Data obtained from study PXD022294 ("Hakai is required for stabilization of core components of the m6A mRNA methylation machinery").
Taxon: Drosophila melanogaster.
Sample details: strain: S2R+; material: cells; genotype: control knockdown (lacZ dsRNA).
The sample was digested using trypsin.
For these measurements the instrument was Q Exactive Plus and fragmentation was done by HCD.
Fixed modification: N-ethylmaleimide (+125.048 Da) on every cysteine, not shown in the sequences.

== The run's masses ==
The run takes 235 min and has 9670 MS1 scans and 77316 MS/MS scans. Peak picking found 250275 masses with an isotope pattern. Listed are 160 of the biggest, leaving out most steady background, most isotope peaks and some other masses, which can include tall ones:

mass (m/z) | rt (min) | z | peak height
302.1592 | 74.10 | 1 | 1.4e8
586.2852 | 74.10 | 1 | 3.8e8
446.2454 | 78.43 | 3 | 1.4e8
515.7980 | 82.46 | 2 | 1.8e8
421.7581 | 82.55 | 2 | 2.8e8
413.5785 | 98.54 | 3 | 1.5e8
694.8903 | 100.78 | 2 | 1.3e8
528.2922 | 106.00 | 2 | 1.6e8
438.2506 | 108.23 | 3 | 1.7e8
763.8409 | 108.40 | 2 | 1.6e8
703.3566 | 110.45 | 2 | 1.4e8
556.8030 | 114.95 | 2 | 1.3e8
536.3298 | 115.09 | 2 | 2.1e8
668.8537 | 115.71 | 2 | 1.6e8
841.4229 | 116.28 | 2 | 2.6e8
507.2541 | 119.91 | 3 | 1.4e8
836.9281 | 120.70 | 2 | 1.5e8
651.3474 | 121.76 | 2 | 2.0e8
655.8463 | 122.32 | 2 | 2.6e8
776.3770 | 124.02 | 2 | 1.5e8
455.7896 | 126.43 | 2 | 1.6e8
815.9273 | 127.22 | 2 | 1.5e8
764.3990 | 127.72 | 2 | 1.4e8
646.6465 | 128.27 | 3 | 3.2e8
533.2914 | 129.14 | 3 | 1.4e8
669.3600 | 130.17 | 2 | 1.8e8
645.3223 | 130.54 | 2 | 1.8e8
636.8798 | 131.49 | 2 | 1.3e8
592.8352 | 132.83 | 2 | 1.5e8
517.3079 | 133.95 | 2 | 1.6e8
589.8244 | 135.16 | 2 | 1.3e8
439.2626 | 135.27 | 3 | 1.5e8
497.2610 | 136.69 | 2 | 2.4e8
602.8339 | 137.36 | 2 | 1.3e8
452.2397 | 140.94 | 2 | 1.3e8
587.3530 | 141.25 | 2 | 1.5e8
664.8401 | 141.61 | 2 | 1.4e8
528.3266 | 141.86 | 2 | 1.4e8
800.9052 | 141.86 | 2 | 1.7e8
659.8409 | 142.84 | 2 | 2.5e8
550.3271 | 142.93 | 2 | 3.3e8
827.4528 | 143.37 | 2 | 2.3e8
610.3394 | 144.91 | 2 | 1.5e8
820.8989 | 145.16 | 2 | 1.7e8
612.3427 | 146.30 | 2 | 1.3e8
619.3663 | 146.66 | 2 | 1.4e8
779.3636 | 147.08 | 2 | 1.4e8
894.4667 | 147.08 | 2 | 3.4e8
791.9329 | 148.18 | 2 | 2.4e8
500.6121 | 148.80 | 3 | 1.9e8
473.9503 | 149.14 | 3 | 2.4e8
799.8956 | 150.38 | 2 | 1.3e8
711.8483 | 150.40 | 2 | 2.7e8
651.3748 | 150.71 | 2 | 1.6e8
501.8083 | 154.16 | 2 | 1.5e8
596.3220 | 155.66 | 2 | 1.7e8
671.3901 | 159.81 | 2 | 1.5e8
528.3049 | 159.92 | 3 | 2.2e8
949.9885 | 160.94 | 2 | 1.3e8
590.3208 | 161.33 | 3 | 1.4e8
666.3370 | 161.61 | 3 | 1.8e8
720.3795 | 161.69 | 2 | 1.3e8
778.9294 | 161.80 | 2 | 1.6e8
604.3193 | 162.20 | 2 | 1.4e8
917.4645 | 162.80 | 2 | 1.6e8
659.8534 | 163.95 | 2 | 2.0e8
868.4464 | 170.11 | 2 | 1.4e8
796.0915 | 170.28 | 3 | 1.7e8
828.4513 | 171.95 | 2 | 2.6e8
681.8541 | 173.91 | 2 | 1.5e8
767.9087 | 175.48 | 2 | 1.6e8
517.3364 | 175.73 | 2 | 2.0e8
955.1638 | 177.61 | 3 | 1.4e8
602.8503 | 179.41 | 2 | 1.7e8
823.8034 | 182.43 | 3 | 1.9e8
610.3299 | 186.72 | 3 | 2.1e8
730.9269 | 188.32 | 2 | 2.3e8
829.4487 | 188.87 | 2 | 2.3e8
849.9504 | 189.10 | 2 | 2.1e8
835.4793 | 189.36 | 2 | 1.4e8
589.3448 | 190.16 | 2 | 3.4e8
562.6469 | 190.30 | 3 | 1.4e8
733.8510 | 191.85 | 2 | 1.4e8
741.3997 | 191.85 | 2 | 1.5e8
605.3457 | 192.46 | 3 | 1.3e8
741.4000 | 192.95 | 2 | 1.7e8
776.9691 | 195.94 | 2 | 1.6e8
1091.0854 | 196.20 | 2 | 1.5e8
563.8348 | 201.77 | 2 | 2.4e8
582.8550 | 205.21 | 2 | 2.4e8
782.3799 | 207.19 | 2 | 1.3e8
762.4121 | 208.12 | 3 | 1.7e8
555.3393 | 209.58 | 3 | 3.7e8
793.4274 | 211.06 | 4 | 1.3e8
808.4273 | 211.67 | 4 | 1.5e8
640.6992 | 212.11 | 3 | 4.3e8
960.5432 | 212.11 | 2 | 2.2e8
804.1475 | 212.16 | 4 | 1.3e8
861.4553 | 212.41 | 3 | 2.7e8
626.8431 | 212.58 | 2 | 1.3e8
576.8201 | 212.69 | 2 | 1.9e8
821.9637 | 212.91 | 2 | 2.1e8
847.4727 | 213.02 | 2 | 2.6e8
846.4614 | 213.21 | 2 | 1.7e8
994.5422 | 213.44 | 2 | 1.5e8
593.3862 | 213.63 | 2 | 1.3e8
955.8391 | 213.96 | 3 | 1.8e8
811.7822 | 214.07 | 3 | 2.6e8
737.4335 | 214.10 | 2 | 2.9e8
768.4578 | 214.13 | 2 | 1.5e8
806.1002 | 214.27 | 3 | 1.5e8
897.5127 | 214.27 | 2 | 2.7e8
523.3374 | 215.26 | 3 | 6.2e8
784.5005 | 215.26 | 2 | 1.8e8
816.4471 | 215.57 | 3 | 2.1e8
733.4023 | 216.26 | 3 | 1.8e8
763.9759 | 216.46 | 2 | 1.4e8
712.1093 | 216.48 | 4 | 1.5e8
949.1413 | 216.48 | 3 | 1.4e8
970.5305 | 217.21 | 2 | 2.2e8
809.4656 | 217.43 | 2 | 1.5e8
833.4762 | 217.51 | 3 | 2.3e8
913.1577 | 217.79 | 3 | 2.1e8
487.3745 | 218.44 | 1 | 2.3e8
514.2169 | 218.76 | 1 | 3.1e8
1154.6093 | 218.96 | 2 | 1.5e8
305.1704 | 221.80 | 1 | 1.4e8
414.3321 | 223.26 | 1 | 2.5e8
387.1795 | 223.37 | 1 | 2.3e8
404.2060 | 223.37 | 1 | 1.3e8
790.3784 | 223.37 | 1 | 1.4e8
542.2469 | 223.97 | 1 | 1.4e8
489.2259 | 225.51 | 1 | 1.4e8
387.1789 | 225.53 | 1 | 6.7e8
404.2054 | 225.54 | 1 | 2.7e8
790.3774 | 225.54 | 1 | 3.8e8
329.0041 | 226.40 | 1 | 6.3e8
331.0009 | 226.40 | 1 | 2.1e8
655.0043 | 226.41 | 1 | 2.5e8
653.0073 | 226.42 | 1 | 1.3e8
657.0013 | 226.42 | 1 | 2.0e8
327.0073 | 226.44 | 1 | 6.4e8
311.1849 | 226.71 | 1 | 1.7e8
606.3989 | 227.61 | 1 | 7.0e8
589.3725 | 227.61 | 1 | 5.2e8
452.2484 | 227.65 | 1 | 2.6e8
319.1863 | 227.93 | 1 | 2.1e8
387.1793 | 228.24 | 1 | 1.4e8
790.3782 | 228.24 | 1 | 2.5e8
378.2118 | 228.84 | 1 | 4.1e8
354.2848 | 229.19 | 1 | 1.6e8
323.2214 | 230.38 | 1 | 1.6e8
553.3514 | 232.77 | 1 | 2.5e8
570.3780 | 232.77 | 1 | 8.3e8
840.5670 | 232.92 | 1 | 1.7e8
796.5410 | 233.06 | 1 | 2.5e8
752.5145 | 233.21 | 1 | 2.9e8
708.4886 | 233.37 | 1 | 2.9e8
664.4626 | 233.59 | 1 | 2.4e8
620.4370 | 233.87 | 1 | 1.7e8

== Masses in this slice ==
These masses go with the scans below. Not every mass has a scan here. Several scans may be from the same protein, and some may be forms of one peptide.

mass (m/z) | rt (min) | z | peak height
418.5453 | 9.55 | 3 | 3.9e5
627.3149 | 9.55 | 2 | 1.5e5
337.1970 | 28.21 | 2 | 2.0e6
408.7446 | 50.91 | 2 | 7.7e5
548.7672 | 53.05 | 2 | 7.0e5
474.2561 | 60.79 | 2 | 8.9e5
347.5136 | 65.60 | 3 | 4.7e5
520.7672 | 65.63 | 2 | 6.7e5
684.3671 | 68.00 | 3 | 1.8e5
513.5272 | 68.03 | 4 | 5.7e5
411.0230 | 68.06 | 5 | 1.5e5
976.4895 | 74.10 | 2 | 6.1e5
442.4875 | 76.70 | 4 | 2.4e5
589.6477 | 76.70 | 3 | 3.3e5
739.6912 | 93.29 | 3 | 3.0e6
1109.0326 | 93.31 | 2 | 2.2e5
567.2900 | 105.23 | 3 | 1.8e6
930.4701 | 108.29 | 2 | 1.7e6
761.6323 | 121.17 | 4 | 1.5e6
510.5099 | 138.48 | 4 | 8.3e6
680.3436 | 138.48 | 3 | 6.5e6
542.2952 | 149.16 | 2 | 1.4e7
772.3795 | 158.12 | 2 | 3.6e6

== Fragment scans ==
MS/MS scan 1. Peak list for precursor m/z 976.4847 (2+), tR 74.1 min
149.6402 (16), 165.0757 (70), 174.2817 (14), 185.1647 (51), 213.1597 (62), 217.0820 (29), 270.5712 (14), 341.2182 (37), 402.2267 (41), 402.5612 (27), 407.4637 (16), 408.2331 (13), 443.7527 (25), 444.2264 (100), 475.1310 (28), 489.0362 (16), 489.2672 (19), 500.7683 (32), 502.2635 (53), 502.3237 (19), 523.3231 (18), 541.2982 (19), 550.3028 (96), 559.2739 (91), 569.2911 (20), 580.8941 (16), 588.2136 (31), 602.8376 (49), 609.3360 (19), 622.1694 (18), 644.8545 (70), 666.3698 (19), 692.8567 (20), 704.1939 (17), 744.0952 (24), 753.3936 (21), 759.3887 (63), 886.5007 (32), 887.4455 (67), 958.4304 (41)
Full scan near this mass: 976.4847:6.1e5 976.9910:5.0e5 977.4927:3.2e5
Labelled peaks: nothing assigned
Shortlist: not identified

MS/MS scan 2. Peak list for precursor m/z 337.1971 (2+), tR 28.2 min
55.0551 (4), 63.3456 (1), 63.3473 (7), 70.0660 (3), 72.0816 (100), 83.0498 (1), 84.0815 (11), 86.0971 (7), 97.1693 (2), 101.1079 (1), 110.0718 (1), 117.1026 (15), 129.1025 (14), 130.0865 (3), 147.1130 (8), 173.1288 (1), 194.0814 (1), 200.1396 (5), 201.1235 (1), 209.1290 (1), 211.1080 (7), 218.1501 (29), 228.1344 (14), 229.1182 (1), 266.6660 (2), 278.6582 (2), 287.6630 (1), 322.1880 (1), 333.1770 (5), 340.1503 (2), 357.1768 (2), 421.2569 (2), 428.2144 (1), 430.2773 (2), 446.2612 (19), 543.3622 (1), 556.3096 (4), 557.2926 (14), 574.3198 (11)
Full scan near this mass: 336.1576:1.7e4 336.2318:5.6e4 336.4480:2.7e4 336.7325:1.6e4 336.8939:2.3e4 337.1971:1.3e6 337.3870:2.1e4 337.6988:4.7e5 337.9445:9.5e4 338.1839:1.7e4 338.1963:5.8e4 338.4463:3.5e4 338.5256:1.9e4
Labelled peaks: nothing assigned
Shortlist: no reliable match

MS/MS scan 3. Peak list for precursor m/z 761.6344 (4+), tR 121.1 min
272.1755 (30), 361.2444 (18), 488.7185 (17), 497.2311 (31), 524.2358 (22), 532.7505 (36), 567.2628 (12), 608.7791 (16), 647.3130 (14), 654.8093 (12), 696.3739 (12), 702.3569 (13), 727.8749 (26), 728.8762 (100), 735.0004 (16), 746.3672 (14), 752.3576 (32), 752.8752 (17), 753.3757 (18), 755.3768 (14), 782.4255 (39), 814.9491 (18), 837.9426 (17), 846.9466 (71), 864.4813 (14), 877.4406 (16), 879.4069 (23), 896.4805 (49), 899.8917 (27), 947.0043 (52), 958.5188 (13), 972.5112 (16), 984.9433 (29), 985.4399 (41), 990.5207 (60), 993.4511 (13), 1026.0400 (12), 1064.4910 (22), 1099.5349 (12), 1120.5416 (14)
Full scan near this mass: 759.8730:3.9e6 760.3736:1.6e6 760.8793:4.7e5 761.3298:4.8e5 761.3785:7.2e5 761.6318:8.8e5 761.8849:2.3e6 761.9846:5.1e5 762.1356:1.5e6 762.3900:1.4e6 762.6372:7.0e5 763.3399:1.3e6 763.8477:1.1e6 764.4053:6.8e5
Labelled peaks: 361.24 is y3, 782.43 is y13 2+, 846.95 is y14 2+, 896.48 is y15 2+, 947.00 is y16 2+, 990.52 is y17 2+, 1026.04 is y18 2+, 879.41 is b7, 993.45 is b8, 497.23 is b8 2+, 1064.49 is b9, 532.75 is b9 2+, 814.95 is y14-CH4SO 2+, 837.94 is y14-H2O 2+, 864.48 is y15-CH4SO 2+, 958.52 is y17-CH4SO 2+, 488.72 is b8-NH3 2+, 524.24 is b9-NH3 2+, 567.26 is b10-H2O 2+, 272.18 is a2
Shortlist:
#1 WLQHQGENASTVETQTLM(+15.99)KNEIQTLK (90%)
Protein: Transport and Golgi organization protein 1 (Tango1, Q9VMA7)

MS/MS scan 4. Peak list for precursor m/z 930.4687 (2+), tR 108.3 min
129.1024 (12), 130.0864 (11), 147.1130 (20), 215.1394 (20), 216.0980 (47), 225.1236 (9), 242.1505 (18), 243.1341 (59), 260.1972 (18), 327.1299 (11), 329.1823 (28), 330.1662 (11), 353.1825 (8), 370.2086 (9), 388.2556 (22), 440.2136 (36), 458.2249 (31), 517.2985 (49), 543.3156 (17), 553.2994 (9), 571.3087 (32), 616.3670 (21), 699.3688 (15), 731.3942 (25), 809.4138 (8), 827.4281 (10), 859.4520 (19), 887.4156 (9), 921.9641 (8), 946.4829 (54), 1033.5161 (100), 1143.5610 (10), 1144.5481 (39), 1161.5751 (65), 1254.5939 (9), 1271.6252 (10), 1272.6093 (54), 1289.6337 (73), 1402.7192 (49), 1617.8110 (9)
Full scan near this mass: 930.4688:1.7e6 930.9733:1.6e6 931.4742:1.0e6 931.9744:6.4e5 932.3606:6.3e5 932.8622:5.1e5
Labelled peaks: 147.11 is y1, 260.20 is y2, 388.26 is y3, 517.30 is y4, 616.37 is y5, 731.39 is y6, 859.45 is y7, 946.48 is y8, 1033.52 is y9, 1161.58 is y10, 1289.63 is y11, 1402.72 is y12, 1617.81 is y14, 809.41 is y14 2+, 243.13 is b2, 330.17 is b3, 458.22 is b4, 571.31 is b5, 699.37 is b6, 827.43 is b7, 129.10 is y1-H2O, 130.09 is y1-NH3, 1143.56 is y10-H2O, 1144.55 is y10-NH3, 1271.63 is y11-H2O, 1272.61 is y11-NH3, 225.12 is b2-H2O, 440.21 is b4-H2O, 553.30 is b5-H2O, 215.14 is a2, 543.32 is a5, 921.96 is precursor-NH3 2+, 216.10 is internal-SQ, 242.15 is internal-QL, 329.18 is internal-SQL, 370.21 is internal-QLQ
Shortlist:
#1 LESQLQQSSQDVEQLK (99%)
Protein: Transport and Golgi organization protein 1 (Tango1, Q9VMA7)

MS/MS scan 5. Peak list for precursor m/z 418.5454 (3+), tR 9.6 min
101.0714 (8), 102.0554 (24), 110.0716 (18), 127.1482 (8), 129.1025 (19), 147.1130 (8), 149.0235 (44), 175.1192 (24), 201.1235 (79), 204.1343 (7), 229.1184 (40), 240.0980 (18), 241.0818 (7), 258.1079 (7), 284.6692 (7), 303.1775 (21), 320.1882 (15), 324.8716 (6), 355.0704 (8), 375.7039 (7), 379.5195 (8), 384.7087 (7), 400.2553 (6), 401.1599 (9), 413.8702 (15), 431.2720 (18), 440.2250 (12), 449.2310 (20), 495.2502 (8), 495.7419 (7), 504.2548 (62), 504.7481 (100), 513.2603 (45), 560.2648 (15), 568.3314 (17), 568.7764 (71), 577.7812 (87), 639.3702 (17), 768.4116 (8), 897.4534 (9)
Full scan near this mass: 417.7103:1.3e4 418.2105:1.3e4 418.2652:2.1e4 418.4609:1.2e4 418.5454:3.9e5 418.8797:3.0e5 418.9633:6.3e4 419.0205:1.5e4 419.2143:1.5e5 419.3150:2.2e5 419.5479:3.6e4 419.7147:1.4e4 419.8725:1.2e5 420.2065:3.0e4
Labelled peaks: 175.12 is y1, 303.18 is y2, 431.27 is y3, 568.33 is y4, 284.67 is y4 2+, 639.37 is y5, 320.19 is y5 2+, 768.41 is y6, 384.71 is y6 2+, 897.45 is y7, 449.23 is y7 2+, 513.26 is y8 2+, 577.78 is y9 2+, 229.12 is b2, 375.70 is y6-H2O 2+, 440.23 is y7-H2O 2+, 504.25 is y8-H2O 2+, 504.75 is y8-NH3 2+, 568.78 is y9-H2O 2+, 201.12 is a2, 240.10 is internal-EQ-H2O, 258.11 is internal-EQ, 101.07 is Q immonium, 102.06 is E immonium, 110.07 is H immonium
Shortlist:
#1 VEQEEAHKQR (99%)
Protein: Transport and Golgi organization protein 1 (Tango1, Q9VMA7)

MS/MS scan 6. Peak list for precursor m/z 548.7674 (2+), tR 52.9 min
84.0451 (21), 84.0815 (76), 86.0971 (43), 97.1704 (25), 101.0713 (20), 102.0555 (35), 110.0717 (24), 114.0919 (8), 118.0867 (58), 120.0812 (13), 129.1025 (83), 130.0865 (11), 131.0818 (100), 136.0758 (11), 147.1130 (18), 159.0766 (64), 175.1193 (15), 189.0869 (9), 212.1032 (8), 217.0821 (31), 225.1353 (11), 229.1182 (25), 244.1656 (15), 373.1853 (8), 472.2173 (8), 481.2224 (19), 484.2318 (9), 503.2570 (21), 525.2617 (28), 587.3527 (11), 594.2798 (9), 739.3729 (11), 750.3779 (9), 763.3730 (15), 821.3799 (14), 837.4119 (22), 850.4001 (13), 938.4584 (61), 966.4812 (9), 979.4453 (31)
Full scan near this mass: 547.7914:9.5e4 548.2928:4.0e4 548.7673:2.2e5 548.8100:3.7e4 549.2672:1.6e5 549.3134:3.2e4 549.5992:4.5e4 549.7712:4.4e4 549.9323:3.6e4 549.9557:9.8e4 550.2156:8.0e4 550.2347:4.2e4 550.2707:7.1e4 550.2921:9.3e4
Labelled peaks: 118.09 is y1, 594.28 is y5, 750.38 is y6, 837.41 is y7, 938.46 is y8, 159.08 is b2, 503.26 is b5, 763.37 is b7, 850.40 is b8, 979.45 is b9, 229.12 is y2-H2O, 373.19 is b7-H2O 2+, 481.22 is b9-H2O 2+, 131.08 is a2, 189.09 is internal-TS, 217.08 is internal-SE, 84.05 is E-H2O immonium, 102.06 is E immonium, 136.08 is Y immonium
Shortlist:
#1 SATSRPYSEV (99%)
Protein: Transport and Golgi organization protein 1 (Tango1, Q9VMA7)

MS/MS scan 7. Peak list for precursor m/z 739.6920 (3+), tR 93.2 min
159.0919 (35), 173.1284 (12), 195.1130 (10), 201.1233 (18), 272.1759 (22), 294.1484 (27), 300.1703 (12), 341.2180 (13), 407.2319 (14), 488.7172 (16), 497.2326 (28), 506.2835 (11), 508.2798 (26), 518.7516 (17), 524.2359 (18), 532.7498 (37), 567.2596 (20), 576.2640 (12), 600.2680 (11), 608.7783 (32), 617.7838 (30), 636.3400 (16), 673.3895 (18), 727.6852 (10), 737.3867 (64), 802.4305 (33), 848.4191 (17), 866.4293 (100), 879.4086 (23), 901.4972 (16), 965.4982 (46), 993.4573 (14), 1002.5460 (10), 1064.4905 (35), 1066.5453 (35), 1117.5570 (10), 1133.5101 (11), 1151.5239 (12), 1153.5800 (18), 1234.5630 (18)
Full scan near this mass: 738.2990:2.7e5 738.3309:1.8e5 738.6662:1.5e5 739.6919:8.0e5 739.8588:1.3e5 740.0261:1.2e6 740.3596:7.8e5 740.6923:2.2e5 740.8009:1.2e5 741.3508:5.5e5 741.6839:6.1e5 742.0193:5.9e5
Relative to scan 3, this peptide measures about 826.45 Da lighter. Recurring here: scan 3's b7, b8, b8 2+, b9 and b9 2+.
Labelled peaks: 294.15 is y2, 407.23 is y3, 508.28 is y4, 636.34 is y5, 737.39 is y6, 866.43 is y7, 965.50 is y8, 1066.55 is y9, 1153.58 is y10, 300.17 is b2, 879.41 is b7, 993.46 is b8, 497.23 is b8 2+, 1064.49 is b9, 532.75 is b9 2+, 1151.52 is b10, 576.26 is b10 2+, 673.39 is y6-CH4SO, 802.43 is y7-CH4SO, 848.42 is y7-H2O, 901.50 is y8-CH4SO, 1002.55 is y9-CH4SO, 488.72 is b8-NH3 2+, 524.24 is b9-NH3 2+, 1133.51 is b10-H2O, 567.26 is b10-H2O 2+, 1234.56 is b11-H2O, 617.78 is b11-H2O 2+, 272.18 is a2, 173.13 is internal-TV-CO, 201.12 is internal-TV, 159.09 is W immonium
Shortlist:
#1 WLQHQGENASTVETQTLM(+15.99)K (99%)
Protein: Transport and Golgi organization protein 1 (Tango1, Q9VMA7)

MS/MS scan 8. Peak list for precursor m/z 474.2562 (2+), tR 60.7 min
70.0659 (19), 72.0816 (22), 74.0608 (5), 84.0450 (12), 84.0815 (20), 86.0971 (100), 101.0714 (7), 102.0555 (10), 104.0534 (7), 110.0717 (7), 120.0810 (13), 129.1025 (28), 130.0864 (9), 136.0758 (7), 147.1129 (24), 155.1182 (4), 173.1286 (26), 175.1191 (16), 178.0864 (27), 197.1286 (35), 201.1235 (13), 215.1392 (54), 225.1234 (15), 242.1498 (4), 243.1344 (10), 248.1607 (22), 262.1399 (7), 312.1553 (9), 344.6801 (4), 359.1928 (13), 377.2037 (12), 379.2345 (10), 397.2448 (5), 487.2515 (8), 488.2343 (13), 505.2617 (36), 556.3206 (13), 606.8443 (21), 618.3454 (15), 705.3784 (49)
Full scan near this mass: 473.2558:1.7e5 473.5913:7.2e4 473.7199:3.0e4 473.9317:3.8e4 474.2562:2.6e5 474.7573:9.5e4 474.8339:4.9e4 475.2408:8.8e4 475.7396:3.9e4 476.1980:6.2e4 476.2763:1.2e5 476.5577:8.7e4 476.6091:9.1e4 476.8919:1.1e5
Labelled peaks: 147.11 is y1, 248.16 is y2, 377.20 is y3, 505.26 is y4, 618.35 is y5, 705.38 is y6, 243.13 is b2, 129.10 is y1-H2O, 130.09 is y1-NH3, 359.19 is y3-H2O, 487.25 is y4-H2O, 488.23 is y4-NH3, 344.68 is y6-NH3 2+, 225.12 is b2-H2O, 312.16 is b3-H2O, 102.06 is a1, 215.14 is a2, 173.13 is internal-LS-CO, 201.12 is internal-LS, 242.15 is internal-LQ, 74.06 is T immonium, 84.05 is E-H2O immonium, 84.08 is K-NH3 immonium, 86.10 is L/I immonium, 101.07 is Q immonium
Shortlist:
#1 ELSLQETK (99%)
Protein: Transport and Golgi organization protein 1 (Tango1, Q9VMA7)

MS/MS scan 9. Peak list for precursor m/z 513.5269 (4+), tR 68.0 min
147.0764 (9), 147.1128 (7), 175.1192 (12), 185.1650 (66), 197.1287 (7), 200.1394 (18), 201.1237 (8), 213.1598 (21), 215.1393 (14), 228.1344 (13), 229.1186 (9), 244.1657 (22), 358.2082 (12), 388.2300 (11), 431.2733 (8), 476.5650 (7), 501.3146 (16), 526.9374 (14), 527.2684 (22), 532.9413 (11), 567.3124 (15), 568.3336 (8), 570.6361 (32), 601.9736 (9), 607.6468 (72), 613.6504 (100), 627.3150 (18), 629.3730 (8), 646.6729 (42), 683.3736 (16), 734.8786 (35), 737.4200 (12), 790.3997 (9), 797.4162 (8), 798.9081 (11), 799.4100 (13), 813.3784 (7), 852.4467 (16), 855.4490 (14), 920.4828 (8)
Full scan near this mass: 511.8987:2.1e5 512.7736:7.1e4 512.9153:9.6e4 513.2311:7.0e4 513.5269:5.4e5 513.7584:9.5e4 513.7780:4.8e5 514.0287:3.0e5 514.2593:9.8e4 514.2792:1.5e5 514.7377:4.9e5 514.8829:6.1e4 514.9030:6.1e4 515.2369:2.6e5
Against scan 5, this peptide measures about 797.46 Da heavier. Shared peaks include that scan's y1, y3 and y4.
Labelled peaks: 175.12 is y1, 431.27 is y3, 568.33 is y4, 627.32 is y10 2+, 734.88 is y12 2+, 798.91 is y13 2+, 532.94 is y13 3+, 855.45 is y14 2+, 570.64 is y14 3+, 613.65 is y15 3+, 646.67 is y16 3+, 213.16 is b2, 790.40 is y13-NH3 2+, 185.17 is a2, 201.12 is internal-VE-CO, 229.12 is internal-VE, 799.41 is y13 2+ M+1
Shortlist:
#1 LVELQSKVEQEEAHKQR (99%)
Protein: Transport and Golgi organization protein 1 (Tango1, Q9VMA7)

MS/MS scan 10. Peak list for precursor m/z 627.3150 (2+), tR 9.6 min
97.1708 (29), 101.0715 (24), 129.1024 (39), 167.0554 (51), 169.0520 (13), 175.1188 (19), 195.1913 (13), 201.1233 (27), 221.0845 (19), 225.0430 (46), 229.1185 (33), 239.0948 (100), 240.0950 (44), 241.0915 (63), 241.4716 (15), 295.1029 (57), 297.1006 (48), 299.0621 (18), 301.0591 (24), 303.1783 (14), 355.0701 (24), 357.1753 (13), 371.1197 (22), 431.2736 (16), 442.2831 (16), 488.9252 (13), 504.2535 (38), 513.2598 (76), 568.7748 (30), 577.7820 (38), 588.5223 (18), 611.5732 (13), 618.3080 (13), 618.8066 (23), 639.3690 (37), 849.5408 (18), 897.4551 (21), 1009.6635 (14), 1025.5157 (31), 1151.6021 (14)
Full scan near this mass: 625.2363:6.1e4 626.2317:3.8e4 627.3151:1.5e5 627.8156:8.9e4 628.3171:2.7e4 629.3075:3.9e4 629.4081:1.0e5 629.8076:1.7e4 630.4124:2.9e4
Same neutral mass as scan 5, at another charge and at about the same time. Recurring here: that scan's b2, y1, y2, y3, y5, y7, y8 2+ and y9 2+.
Labelled peaks: 175.12 is y1, 303.18 is y2, 431.27 is y3, 639.37 is y5, 897.46 is y7, 1025.52 is y8, 513.26 is y8 2+, 577.78 is y9 2+, 229.12 is b2, 357.18 is b3, 504.25 is y8-H2O 2+, 568.77 is y9-H2O 2+, 201.12 is a2, 618.31 is precursor-H2O 2+, 618.81 is precursor-NH3 2+, 101.07 is Q immonium
Shortlist:
#1 VEQEEAHKQR (99%)
Protein: Transport and Golgi organization protein 1 (Tango1, Q9VMA7)

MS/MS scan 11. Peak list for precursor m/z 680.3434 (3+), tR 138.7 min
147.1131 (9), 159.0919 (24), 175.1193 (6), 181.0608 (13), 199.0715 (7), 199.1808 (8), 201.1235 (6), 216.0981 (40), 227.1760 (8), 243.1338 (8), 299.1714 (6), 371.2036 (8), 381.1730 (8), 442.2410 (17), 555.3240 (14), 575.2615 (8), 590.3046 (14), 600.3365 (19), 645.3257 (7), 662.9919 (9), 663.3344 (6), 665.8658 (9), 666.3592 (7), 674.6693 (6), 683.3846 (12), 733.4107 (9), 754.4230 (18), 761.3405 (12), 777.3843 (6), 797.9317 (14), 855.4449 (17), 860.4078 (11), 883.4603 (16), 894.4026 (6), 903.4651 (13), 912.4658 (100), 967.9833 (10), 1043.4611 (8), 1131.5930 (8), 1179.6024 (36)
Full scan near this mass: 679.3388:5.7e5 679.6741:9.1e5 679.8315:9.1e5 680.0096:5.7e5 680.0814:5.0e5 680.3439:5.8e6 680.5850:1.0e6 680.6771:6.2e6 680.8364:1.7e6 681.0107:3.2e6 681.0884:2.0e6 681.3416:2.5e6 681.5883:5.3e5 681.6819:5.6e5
Labelled peaks: 147.11 is y1, 371.20 is y3, 442.24 is y4, 555.32 is y5, 683.38 is y6, 754.42 is y7, 883.46 is y8, 733.41 is y13 2+, 797.93 is y14 2+, 855.44 is y15 2+, 912.47 is y16 2+, 216.10 is b2, 666.36 is y6-NH3, 1179.60 is y11-NH3, 590.30 is y11-NH3 2+, 903.47 is y16-H2O 2+, 967.98 is y17-NH3 2+, 199.07 is b2-NH3, 674.67 is precursor-NH3 3+, 243.13 is internal-EL
Shortlist:
#1 SQNDELRAEIEAQIASHK (99%)
Protein: Transport and Golgi organization protein 1 (Tango1, Q9VMA7)

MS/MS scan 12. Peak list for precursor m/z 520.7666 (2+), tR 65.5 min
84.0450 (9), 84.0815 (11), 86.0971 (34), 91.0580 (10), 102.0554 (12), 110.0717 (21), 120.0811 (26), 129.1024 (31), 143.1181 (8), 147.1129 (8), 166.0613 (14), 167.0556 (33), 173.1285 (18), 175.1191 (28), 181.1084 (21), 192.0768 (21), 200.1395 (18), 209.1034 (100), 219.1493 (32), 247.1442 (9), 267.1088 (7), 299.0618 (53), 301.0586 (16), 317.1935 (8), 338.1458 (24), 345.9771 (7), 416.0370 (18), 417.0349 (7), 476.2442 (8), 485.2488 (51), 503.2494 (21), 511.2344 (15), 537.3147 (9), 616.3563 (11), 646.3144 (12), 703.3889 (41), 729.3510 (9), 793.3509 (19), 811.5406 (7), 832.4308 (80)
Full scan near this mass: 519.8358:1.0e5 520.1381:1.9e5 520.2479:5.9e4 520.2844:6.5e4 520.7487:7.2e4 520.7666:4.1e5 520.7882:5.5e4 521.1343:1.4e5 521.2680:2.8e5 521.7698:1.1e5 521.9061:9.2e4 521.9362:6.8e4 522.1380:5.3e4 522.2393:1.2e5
Labelled peaks: 175.12 is y1, 317.19 is y3, 616.36 is y5, 703.39 is y6, 832.43 is y7, 485.25 is y8 2+, 209.10 is b2, 338.15 is b3, 476.24 is y8-H2O 2+, 181.11 is a2, 267.11 is internal-HE, 84.05 is E-H2O immonium, 86.10 is L/I immonium, 102.06 is E immonium, 110.07 is H immonium
Shortlist:
#1 AHESWLAAR (99%)
Protein: Transport and Golgi organization protein 1 (Tango1, Q9VMA7)

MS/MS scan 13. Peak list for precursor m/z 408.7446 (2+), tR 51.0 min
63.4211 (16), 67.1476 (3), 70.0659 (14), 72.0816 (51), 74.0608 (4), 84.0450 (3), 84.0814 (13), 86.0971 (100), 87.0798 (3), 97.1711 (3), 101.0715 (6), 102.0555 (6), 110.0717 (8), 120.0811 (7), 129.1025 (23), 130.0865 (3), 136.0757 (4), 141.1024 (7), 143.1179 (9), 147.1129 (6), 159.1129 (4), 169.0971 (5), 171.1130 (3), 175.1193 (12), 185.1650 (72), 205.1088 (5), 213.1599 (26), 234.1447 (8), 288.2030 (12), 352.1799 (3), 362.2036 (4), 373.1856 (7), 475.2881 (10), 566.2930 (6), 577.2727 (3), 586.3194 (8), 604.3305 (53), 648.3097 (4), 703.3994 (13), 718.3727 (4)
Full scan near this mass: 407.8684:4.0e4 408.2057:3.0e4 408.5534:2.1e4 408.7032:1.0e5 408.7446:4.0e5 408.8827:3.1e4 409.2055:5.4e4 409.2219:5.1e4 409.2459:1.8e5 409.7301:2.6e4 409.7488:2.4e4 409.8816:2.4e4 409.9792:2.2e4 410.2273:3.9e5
Labelled peaks: 147.11 is y1, 234.14 is y2, 362.20 is y3, 475.29 is y4, 604.33 is y5, 703.40 is y6, 213.16 is b2, 129.10 is y1-H2O, 130.09 is y1-NH3, 586.32 is y5-H2O, 185.17 is a2, 72.08 is V immonium, 84.05 is E-H2O immonium, 84.08 is K-NH3 immonium, 86.10 is L/I immonium, 101.07 is Q immonium, 102.06 is E immonium
Shortlist:
#1 LVELQSK (99%)
Protein: Transport and Golgi organization protein 1 (Tango1, Q9VMA7)

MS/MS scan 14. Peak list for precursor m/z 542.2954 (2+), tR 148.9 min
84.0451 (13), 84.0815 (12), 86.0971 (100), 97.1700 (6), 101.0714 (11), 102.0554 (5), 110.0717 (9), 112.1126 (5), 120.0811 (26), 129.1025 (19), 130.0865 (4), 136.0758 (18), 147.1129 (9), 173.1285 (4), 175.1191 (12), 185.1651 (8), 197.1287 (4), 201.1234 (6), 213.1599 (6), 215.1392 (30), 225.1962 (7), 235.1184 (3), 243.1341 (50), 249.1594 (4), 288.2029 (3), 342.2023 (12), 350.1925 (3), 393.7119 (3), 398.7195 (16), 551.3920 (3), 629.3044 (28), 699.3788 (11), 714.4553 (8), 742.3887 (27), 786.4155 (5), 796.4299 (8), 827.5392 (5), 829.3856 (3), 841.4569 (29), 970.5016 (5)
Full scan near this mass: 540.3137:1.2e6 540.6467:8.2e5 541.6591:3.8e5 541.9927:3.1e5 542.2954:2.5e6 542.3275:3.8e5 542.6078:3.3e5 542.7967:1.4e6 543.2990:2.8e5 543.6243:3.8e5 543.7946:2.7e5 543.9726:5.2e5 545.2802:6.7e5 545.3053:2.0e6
Labelled peaks: 175.12 is y1, 629.30 is y5, 742.39 is y6, 841.46 is y7, 970.50 is y8, 243.13 is b2, 342.20 is b3, 215.14 is a2, 173.13 is internal-LS-CO, 185.17 is internal-VL-CO, 201.12 is internal-LS, 213.16 is internal-VL, 84.05 is E-H2O immonium, 86.10 is L/I immonium, 102.06 is E immonium, 120.08 is F immonium, 136.08 is Y immonium
Shortlist:
#1 LEVLSGYFR (99%)
Protein: Transport and Golgi organization protein 1 (Tango1, Q9VMA7)

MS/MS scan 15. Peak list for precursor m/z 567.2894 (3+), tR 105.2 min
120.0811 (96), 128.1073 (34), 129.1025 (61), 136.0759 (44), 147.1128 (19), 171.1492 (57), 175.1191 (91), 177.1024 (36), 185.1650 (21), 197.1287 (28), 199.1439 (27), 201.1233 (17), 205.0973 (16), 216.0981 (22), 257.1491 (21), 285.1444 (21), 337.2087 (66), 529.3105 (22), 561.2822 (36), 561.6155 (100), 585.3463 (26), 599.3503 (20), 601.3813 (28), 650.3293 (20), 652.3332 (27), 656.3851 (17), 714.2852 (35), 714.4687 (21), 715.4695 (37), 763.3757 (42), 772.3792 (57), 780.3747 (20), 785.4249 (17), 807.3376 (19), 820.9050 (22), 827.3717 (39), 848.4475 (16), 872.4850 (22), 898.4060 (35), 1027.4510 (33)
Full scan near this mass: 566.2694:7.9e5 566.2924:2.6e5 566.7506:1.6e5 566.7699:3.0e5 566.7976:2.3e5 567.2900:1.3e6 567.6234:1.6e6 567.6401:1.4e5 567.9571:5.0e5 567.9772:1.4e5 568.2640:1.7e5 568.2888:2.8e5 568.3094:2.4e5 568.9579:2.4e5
Labelled peaks: 175.12 is y1, 337.21 is y6 2+, 529.31 is y10 2+, 772.38 is y13 2+, 714.29 is b5, 827.37 is b6, 898.41 is b7, 1027.45 is b8, 763.38 is b13 2+, 585.35 is y5-NH3, 656.39 is y6-NH3, 785.42 is y7-NH3, 561.28 is precursor-H2O 3+, 561.62 is precursor-NH3 3+, 201.12 is internal-SL
Shortlist:
#1 RCEEALAEAASLRR (99%)
Protein: Transport and Golgi organization protein 1 (Tango1, Q9VMA7)

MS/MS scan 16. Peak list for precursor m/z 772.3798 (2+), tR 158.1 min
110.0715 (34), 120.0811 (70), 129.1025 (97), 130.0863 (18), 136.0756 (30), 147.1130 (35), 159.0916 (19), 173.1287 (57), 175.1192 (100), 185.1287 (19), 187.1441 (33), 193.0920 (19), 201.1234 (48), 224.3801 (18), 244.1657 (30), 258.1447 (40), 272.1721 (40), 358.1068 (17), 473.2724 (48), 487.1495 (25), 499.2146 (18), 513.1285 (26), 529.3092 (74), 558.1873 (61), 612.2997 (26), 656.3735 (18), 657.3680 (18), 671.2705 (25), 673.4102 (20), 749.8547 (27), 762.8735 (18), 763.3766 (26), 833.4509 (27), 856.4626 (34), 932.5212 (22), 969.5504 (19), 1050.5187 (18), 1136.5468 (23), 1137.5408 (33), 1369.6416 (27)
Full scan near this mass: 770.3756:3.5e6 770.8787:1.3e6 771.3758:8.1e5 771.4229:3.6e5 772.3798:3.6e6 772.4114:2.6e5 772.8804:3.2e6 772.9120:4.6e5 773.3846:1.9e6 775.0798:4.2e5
Relative to scan 15, the neutral mass is about 156.10 Da lighter. The peaks in common include that scan's y1 and y10 2+. Shifted by that mass: scan 15's b5 to 558.19 (b4 here), b6 to 671.27 (b5 here).
Labelled peaks: 175.12 is y1, 673.41 is y6, 529.31 is y10 2+, 358.11 is b2, 487.15 is b3, 558.19 is b4, 671.27 is b5, 1369.64 is b12, 856.46 is y8-NH3, 969.55 is y9-NH3, 763.38 is precursor-H2O 2+
Shortlist:
#1 CEEALAEAASLRR (95%)
Protein: Transport and Golgi organization protein 1 (Tango1, Q9VMA7)

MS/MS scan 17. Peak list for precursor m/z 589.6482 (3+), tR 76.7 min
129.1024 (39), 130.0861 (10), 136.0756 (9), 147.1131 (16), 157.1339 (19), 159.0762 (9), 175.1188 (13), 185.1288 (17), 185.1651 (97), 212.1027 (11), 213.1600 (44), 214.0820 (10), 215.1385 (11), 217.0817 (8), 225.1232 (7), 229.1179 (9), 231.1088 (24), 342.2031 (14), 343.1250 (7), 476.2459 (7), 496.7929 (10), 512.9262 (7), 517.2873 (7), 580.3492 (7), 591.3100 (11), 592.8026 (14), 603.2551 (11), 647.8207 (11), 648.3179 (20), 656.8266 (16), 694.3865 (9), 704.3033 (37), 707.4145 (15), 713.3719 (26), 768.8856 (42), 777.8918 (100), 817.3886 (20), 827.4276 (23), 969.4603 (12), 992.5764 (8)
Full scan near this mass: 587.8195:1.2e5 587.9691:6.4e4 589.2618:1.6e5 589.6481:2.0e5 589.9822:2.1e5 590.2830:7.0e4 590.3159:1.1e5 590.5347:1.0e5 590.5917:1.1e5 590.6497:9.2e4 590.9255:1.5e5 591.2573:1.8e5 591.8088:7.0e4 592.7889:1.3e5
Compared with scan 9, the neutral mass is about 284.16 Da lighter. The peaks in common include that scan's b2. Moved by the same mass, divided by the ion's charge: scan 9's y3 to 147.11 (y1 here), y12 2+ to 592.80 (y10 2+ here), y13 2+ to 656.83 (y11 2+ here), y14 2+ to 713.37 (y12 2+ here).
Labelled peaks: 147.11 is y1, 969.46 is y8, 592.80 is y10 2+, 656.83 is y11 2+, 713.37 is y12 2+, 777.89 is y13 2+, 827.43 is y14 2+, 213.16 is b2, 342.20 is b3, 129.10 is y1-H2O, 130.09 is y1-NH3, 647.82 is y11-H2O 2+, 648.32 is y11-NH3 2+, 768.89 is y13-H2O 2+, 185.17 is a2, 229.12 is internal-VE
Shortlist:
#1 LVELQSKVEQEEAHK (99%)
Protein: Transport and Golgi organization protein 1 (Tango1, Q9VMA7)

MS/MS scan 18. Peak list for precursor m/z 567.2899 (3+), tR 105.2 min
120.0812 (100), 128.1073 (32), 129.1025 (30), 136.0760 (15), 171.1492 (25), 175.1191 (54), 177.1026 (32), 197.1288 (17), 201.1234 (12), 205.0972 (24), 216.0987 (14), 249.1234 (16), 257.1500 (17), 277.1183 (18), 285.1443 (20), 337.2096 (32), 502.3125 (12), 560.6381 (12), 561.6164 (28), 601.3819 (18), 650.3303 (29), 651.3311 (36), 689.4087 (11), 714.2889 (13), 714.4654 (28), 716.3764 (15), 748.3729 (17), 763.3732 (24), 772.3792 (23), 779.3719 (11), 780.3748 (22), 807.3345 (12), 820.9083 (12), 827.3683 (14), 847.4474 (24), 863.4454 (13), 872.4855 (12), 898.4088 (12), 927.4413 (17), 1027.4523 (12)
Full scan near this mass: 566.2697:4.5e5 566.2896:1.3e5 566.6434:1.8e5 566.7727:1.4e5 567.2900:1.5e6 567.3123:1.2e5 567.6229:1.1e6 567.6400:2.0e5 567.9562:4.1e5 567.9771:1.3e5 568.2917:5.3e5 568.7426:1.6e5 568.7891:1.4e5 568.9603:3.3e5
Same precursor as scan 15 and at about the same time. Shared peaks include that scan's b5, b6, b7, b8, b13 2+, y1, y6 2+ and y13 2+.
Labelled peaks: 175.12 is y1, 337.21 is y6 2+, 772.38 is y13 2+, 714.29 is b5, 827.37 is b6, 898.41 is b7, 1027.45 is b8, 763.37 is b13 2+, 561.62 is precursor-NH3 3+
Shortlist:
#1 RCEEALAEAASLRR (90%)
Protein: Transport and Golgi organization protein 1 (Tango1, Q9VMA7)

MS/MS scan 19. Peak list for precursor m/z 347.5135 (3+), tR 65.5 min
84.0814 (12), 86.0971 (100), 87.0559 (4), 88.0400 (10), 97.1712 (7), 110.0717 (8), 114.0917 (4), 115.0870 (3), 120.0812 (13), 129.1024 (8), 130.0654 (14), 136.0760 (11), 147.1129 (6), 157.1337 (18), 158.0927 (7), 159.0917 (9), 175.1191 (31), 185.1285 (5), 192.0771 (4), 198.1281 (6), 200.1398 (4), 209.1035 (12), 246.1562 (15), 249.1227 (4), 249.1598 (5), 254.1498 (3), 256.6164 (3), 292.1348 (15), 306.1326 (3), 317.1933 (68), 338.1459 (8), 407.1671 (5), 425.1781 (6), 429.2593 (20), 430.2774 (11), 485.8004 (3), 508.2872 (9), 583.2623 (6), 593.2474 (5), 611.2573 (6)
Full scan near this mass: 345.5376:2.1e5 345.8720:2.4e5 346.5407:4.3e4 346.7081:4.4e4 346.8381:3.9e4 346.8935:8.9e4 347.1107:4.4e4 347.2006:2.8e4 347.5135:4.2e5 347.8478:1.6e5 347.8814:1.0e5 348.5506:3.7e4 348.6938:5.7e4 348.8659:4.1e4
The same neutral mass as scan 12, at another charge and at about the same time. Recurring here: that scan's b2, b3, y1 and y3.
Labelled peaks: 175.12 is y1, 246.16 is y2, 317.19 is y3, 430.28 is y4, 209.10 is b2, 338.15 is b3, 425.18 is b4, 611.26 is b5, 306.13 is b5 2+, 158.09 is y1-NH3, 407.17 is b4-H2O, 593.25 is b5-H2O, 583.26 is a5, 157.13 is internal-LA-CO, 185.13 is internal-LA, 86.10 is L/I immonium, 110.07 is H immonium, 159.09 is W immonium
Shortlist:
#1 AHESWLAAR (99%)
Protein: Transport and Golgi organization protein 1 (Tango1, Q9VMA7)

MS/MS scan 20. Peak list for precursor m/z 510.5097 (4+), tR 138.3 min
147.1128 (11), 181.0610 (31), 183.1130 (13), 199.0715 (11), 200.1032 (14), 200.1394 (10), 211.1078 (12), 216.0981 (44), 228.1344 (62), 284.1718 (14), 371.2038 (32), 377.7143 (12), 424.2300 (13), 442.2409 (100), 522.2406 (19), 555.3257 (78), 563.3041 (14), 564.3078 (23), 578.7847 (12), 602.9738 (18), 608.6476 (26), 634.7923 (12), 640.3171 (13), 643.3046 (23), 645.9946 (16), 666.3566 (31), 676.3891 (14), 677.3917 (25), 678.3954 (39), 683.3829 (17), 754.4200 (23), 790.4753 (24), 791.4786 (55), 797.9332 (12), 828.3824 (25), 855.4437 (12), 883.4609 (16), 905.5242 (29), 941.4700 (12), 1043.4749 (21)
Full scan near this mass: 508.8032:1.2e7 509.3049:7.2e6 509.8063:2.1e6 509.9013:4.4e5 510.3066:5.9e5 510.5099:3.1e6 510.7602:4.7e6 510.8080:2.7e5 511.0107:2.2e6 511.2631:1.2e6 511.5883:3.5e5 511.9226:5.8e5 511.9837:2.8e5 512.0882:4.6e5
Same neutral mass as scan 11, in a different charge state and at about the same time. Shared peaks include scan 11's y3, y4, y5, y6, y7, y8, y14 2+ and y15 2+.
Labelled peaks: 147.11 is y1, 284.17 is y2, 371.20 is y3, 442.24 is y4, 555.33 is y5, 683.38 is y6, 754.42 is y7, 377.71 is y7 2+, 883.46 is y8, 563.30 is y10 2+, 797.93 is y14 2+, 855.44 is y15 2+, 608.65 is y16 3+, 216.10 is b2, 1043.47 is b9, 522.24 is b9 2+, 578.78 is b10 2+, 643.30 is b11 2+, 424.23 is y4-H2O, 666.36 is y6-NH3, 199.07 is b2-NH3, 634.79 is b11-NH3 2+, 200.10 is internal-AQ
Shortlist:
#1 SQNDELRAEIEAQIASHK (99%)
Protein: Transport and Golgi organization protein 1 (Tango1, Q9VMA7)

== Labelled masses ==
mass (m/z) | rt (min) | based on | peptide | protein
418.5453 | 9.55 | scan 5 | VEQEEAHKQR | Tango1
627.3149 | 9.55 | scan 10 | VEQEEAHKQR | Tango1
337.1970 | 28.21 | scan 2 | no label | -
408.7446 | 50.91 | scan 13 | LVELQSK | Tango1
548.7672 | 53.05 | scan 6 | SATSRPYSEV | Tango1
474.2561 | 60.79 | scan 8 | ELSLQETK | Tango1
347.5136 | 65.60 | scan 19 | AHESWLAAR | Tango1
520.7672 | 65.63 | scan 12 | AHESWLAAR | Tango1
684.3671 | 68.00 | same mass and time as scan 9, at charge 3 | LVELQSKVEQEEAHKQR | Tango1
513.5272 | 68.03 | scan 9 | LVELQSKVEQEEAHKQR | Tango1
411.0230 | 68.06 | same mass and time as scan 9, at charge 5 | LVELQSKVEQEEAHKQR | Tango1
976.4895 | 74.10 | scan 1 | no label | -
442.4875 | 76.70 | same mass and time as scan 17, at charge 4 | LVELQSKVEQEEAHK | Tango1
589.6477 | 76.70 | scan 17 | LVELQSKVEQEEAHK | Tango1
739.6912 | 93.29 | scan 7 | WLQHQGENASTVETQTLM(+15.99)K | Tango1
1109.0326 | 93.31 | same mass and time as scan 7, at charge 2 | WLQHQGENASTVETQTLM(+15.99)K | Tango1
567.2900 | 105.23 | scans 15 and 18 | RCEEALAEAASLRR | Tango1
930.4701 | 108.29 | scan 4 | LESQLQQSSQDVEQLK | Tango1
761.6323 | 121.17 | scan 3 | WLQHQGENASTVETQTLM(+15.99)KNEIQTLK | Tango1
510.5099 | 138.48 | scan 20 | SQNDELRAEIEAQIASHK | Tango1
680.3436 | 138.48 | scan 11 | SQNDELRAEIEAQIASHK | Tango1
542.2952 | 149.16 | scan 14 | LEVLSGYFR | Tango1
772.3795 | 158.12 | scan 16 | CEEALAEAASLRR | Tango1

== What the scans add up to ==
- Scans 3, 4, 5, 6, 7, 8, 9, 10, 11, 12, 13, 14, 15, 16, 17, 18, 19 and 20: 14 peptides of Transport and Golgi organization protein 1 (Tango1, Q9VMA7). These scans cover residues 1086-1118, 1135-1143, 1152-1203, 1213-1221, 1226-1239 and 1421-1430 of its 1430 residues.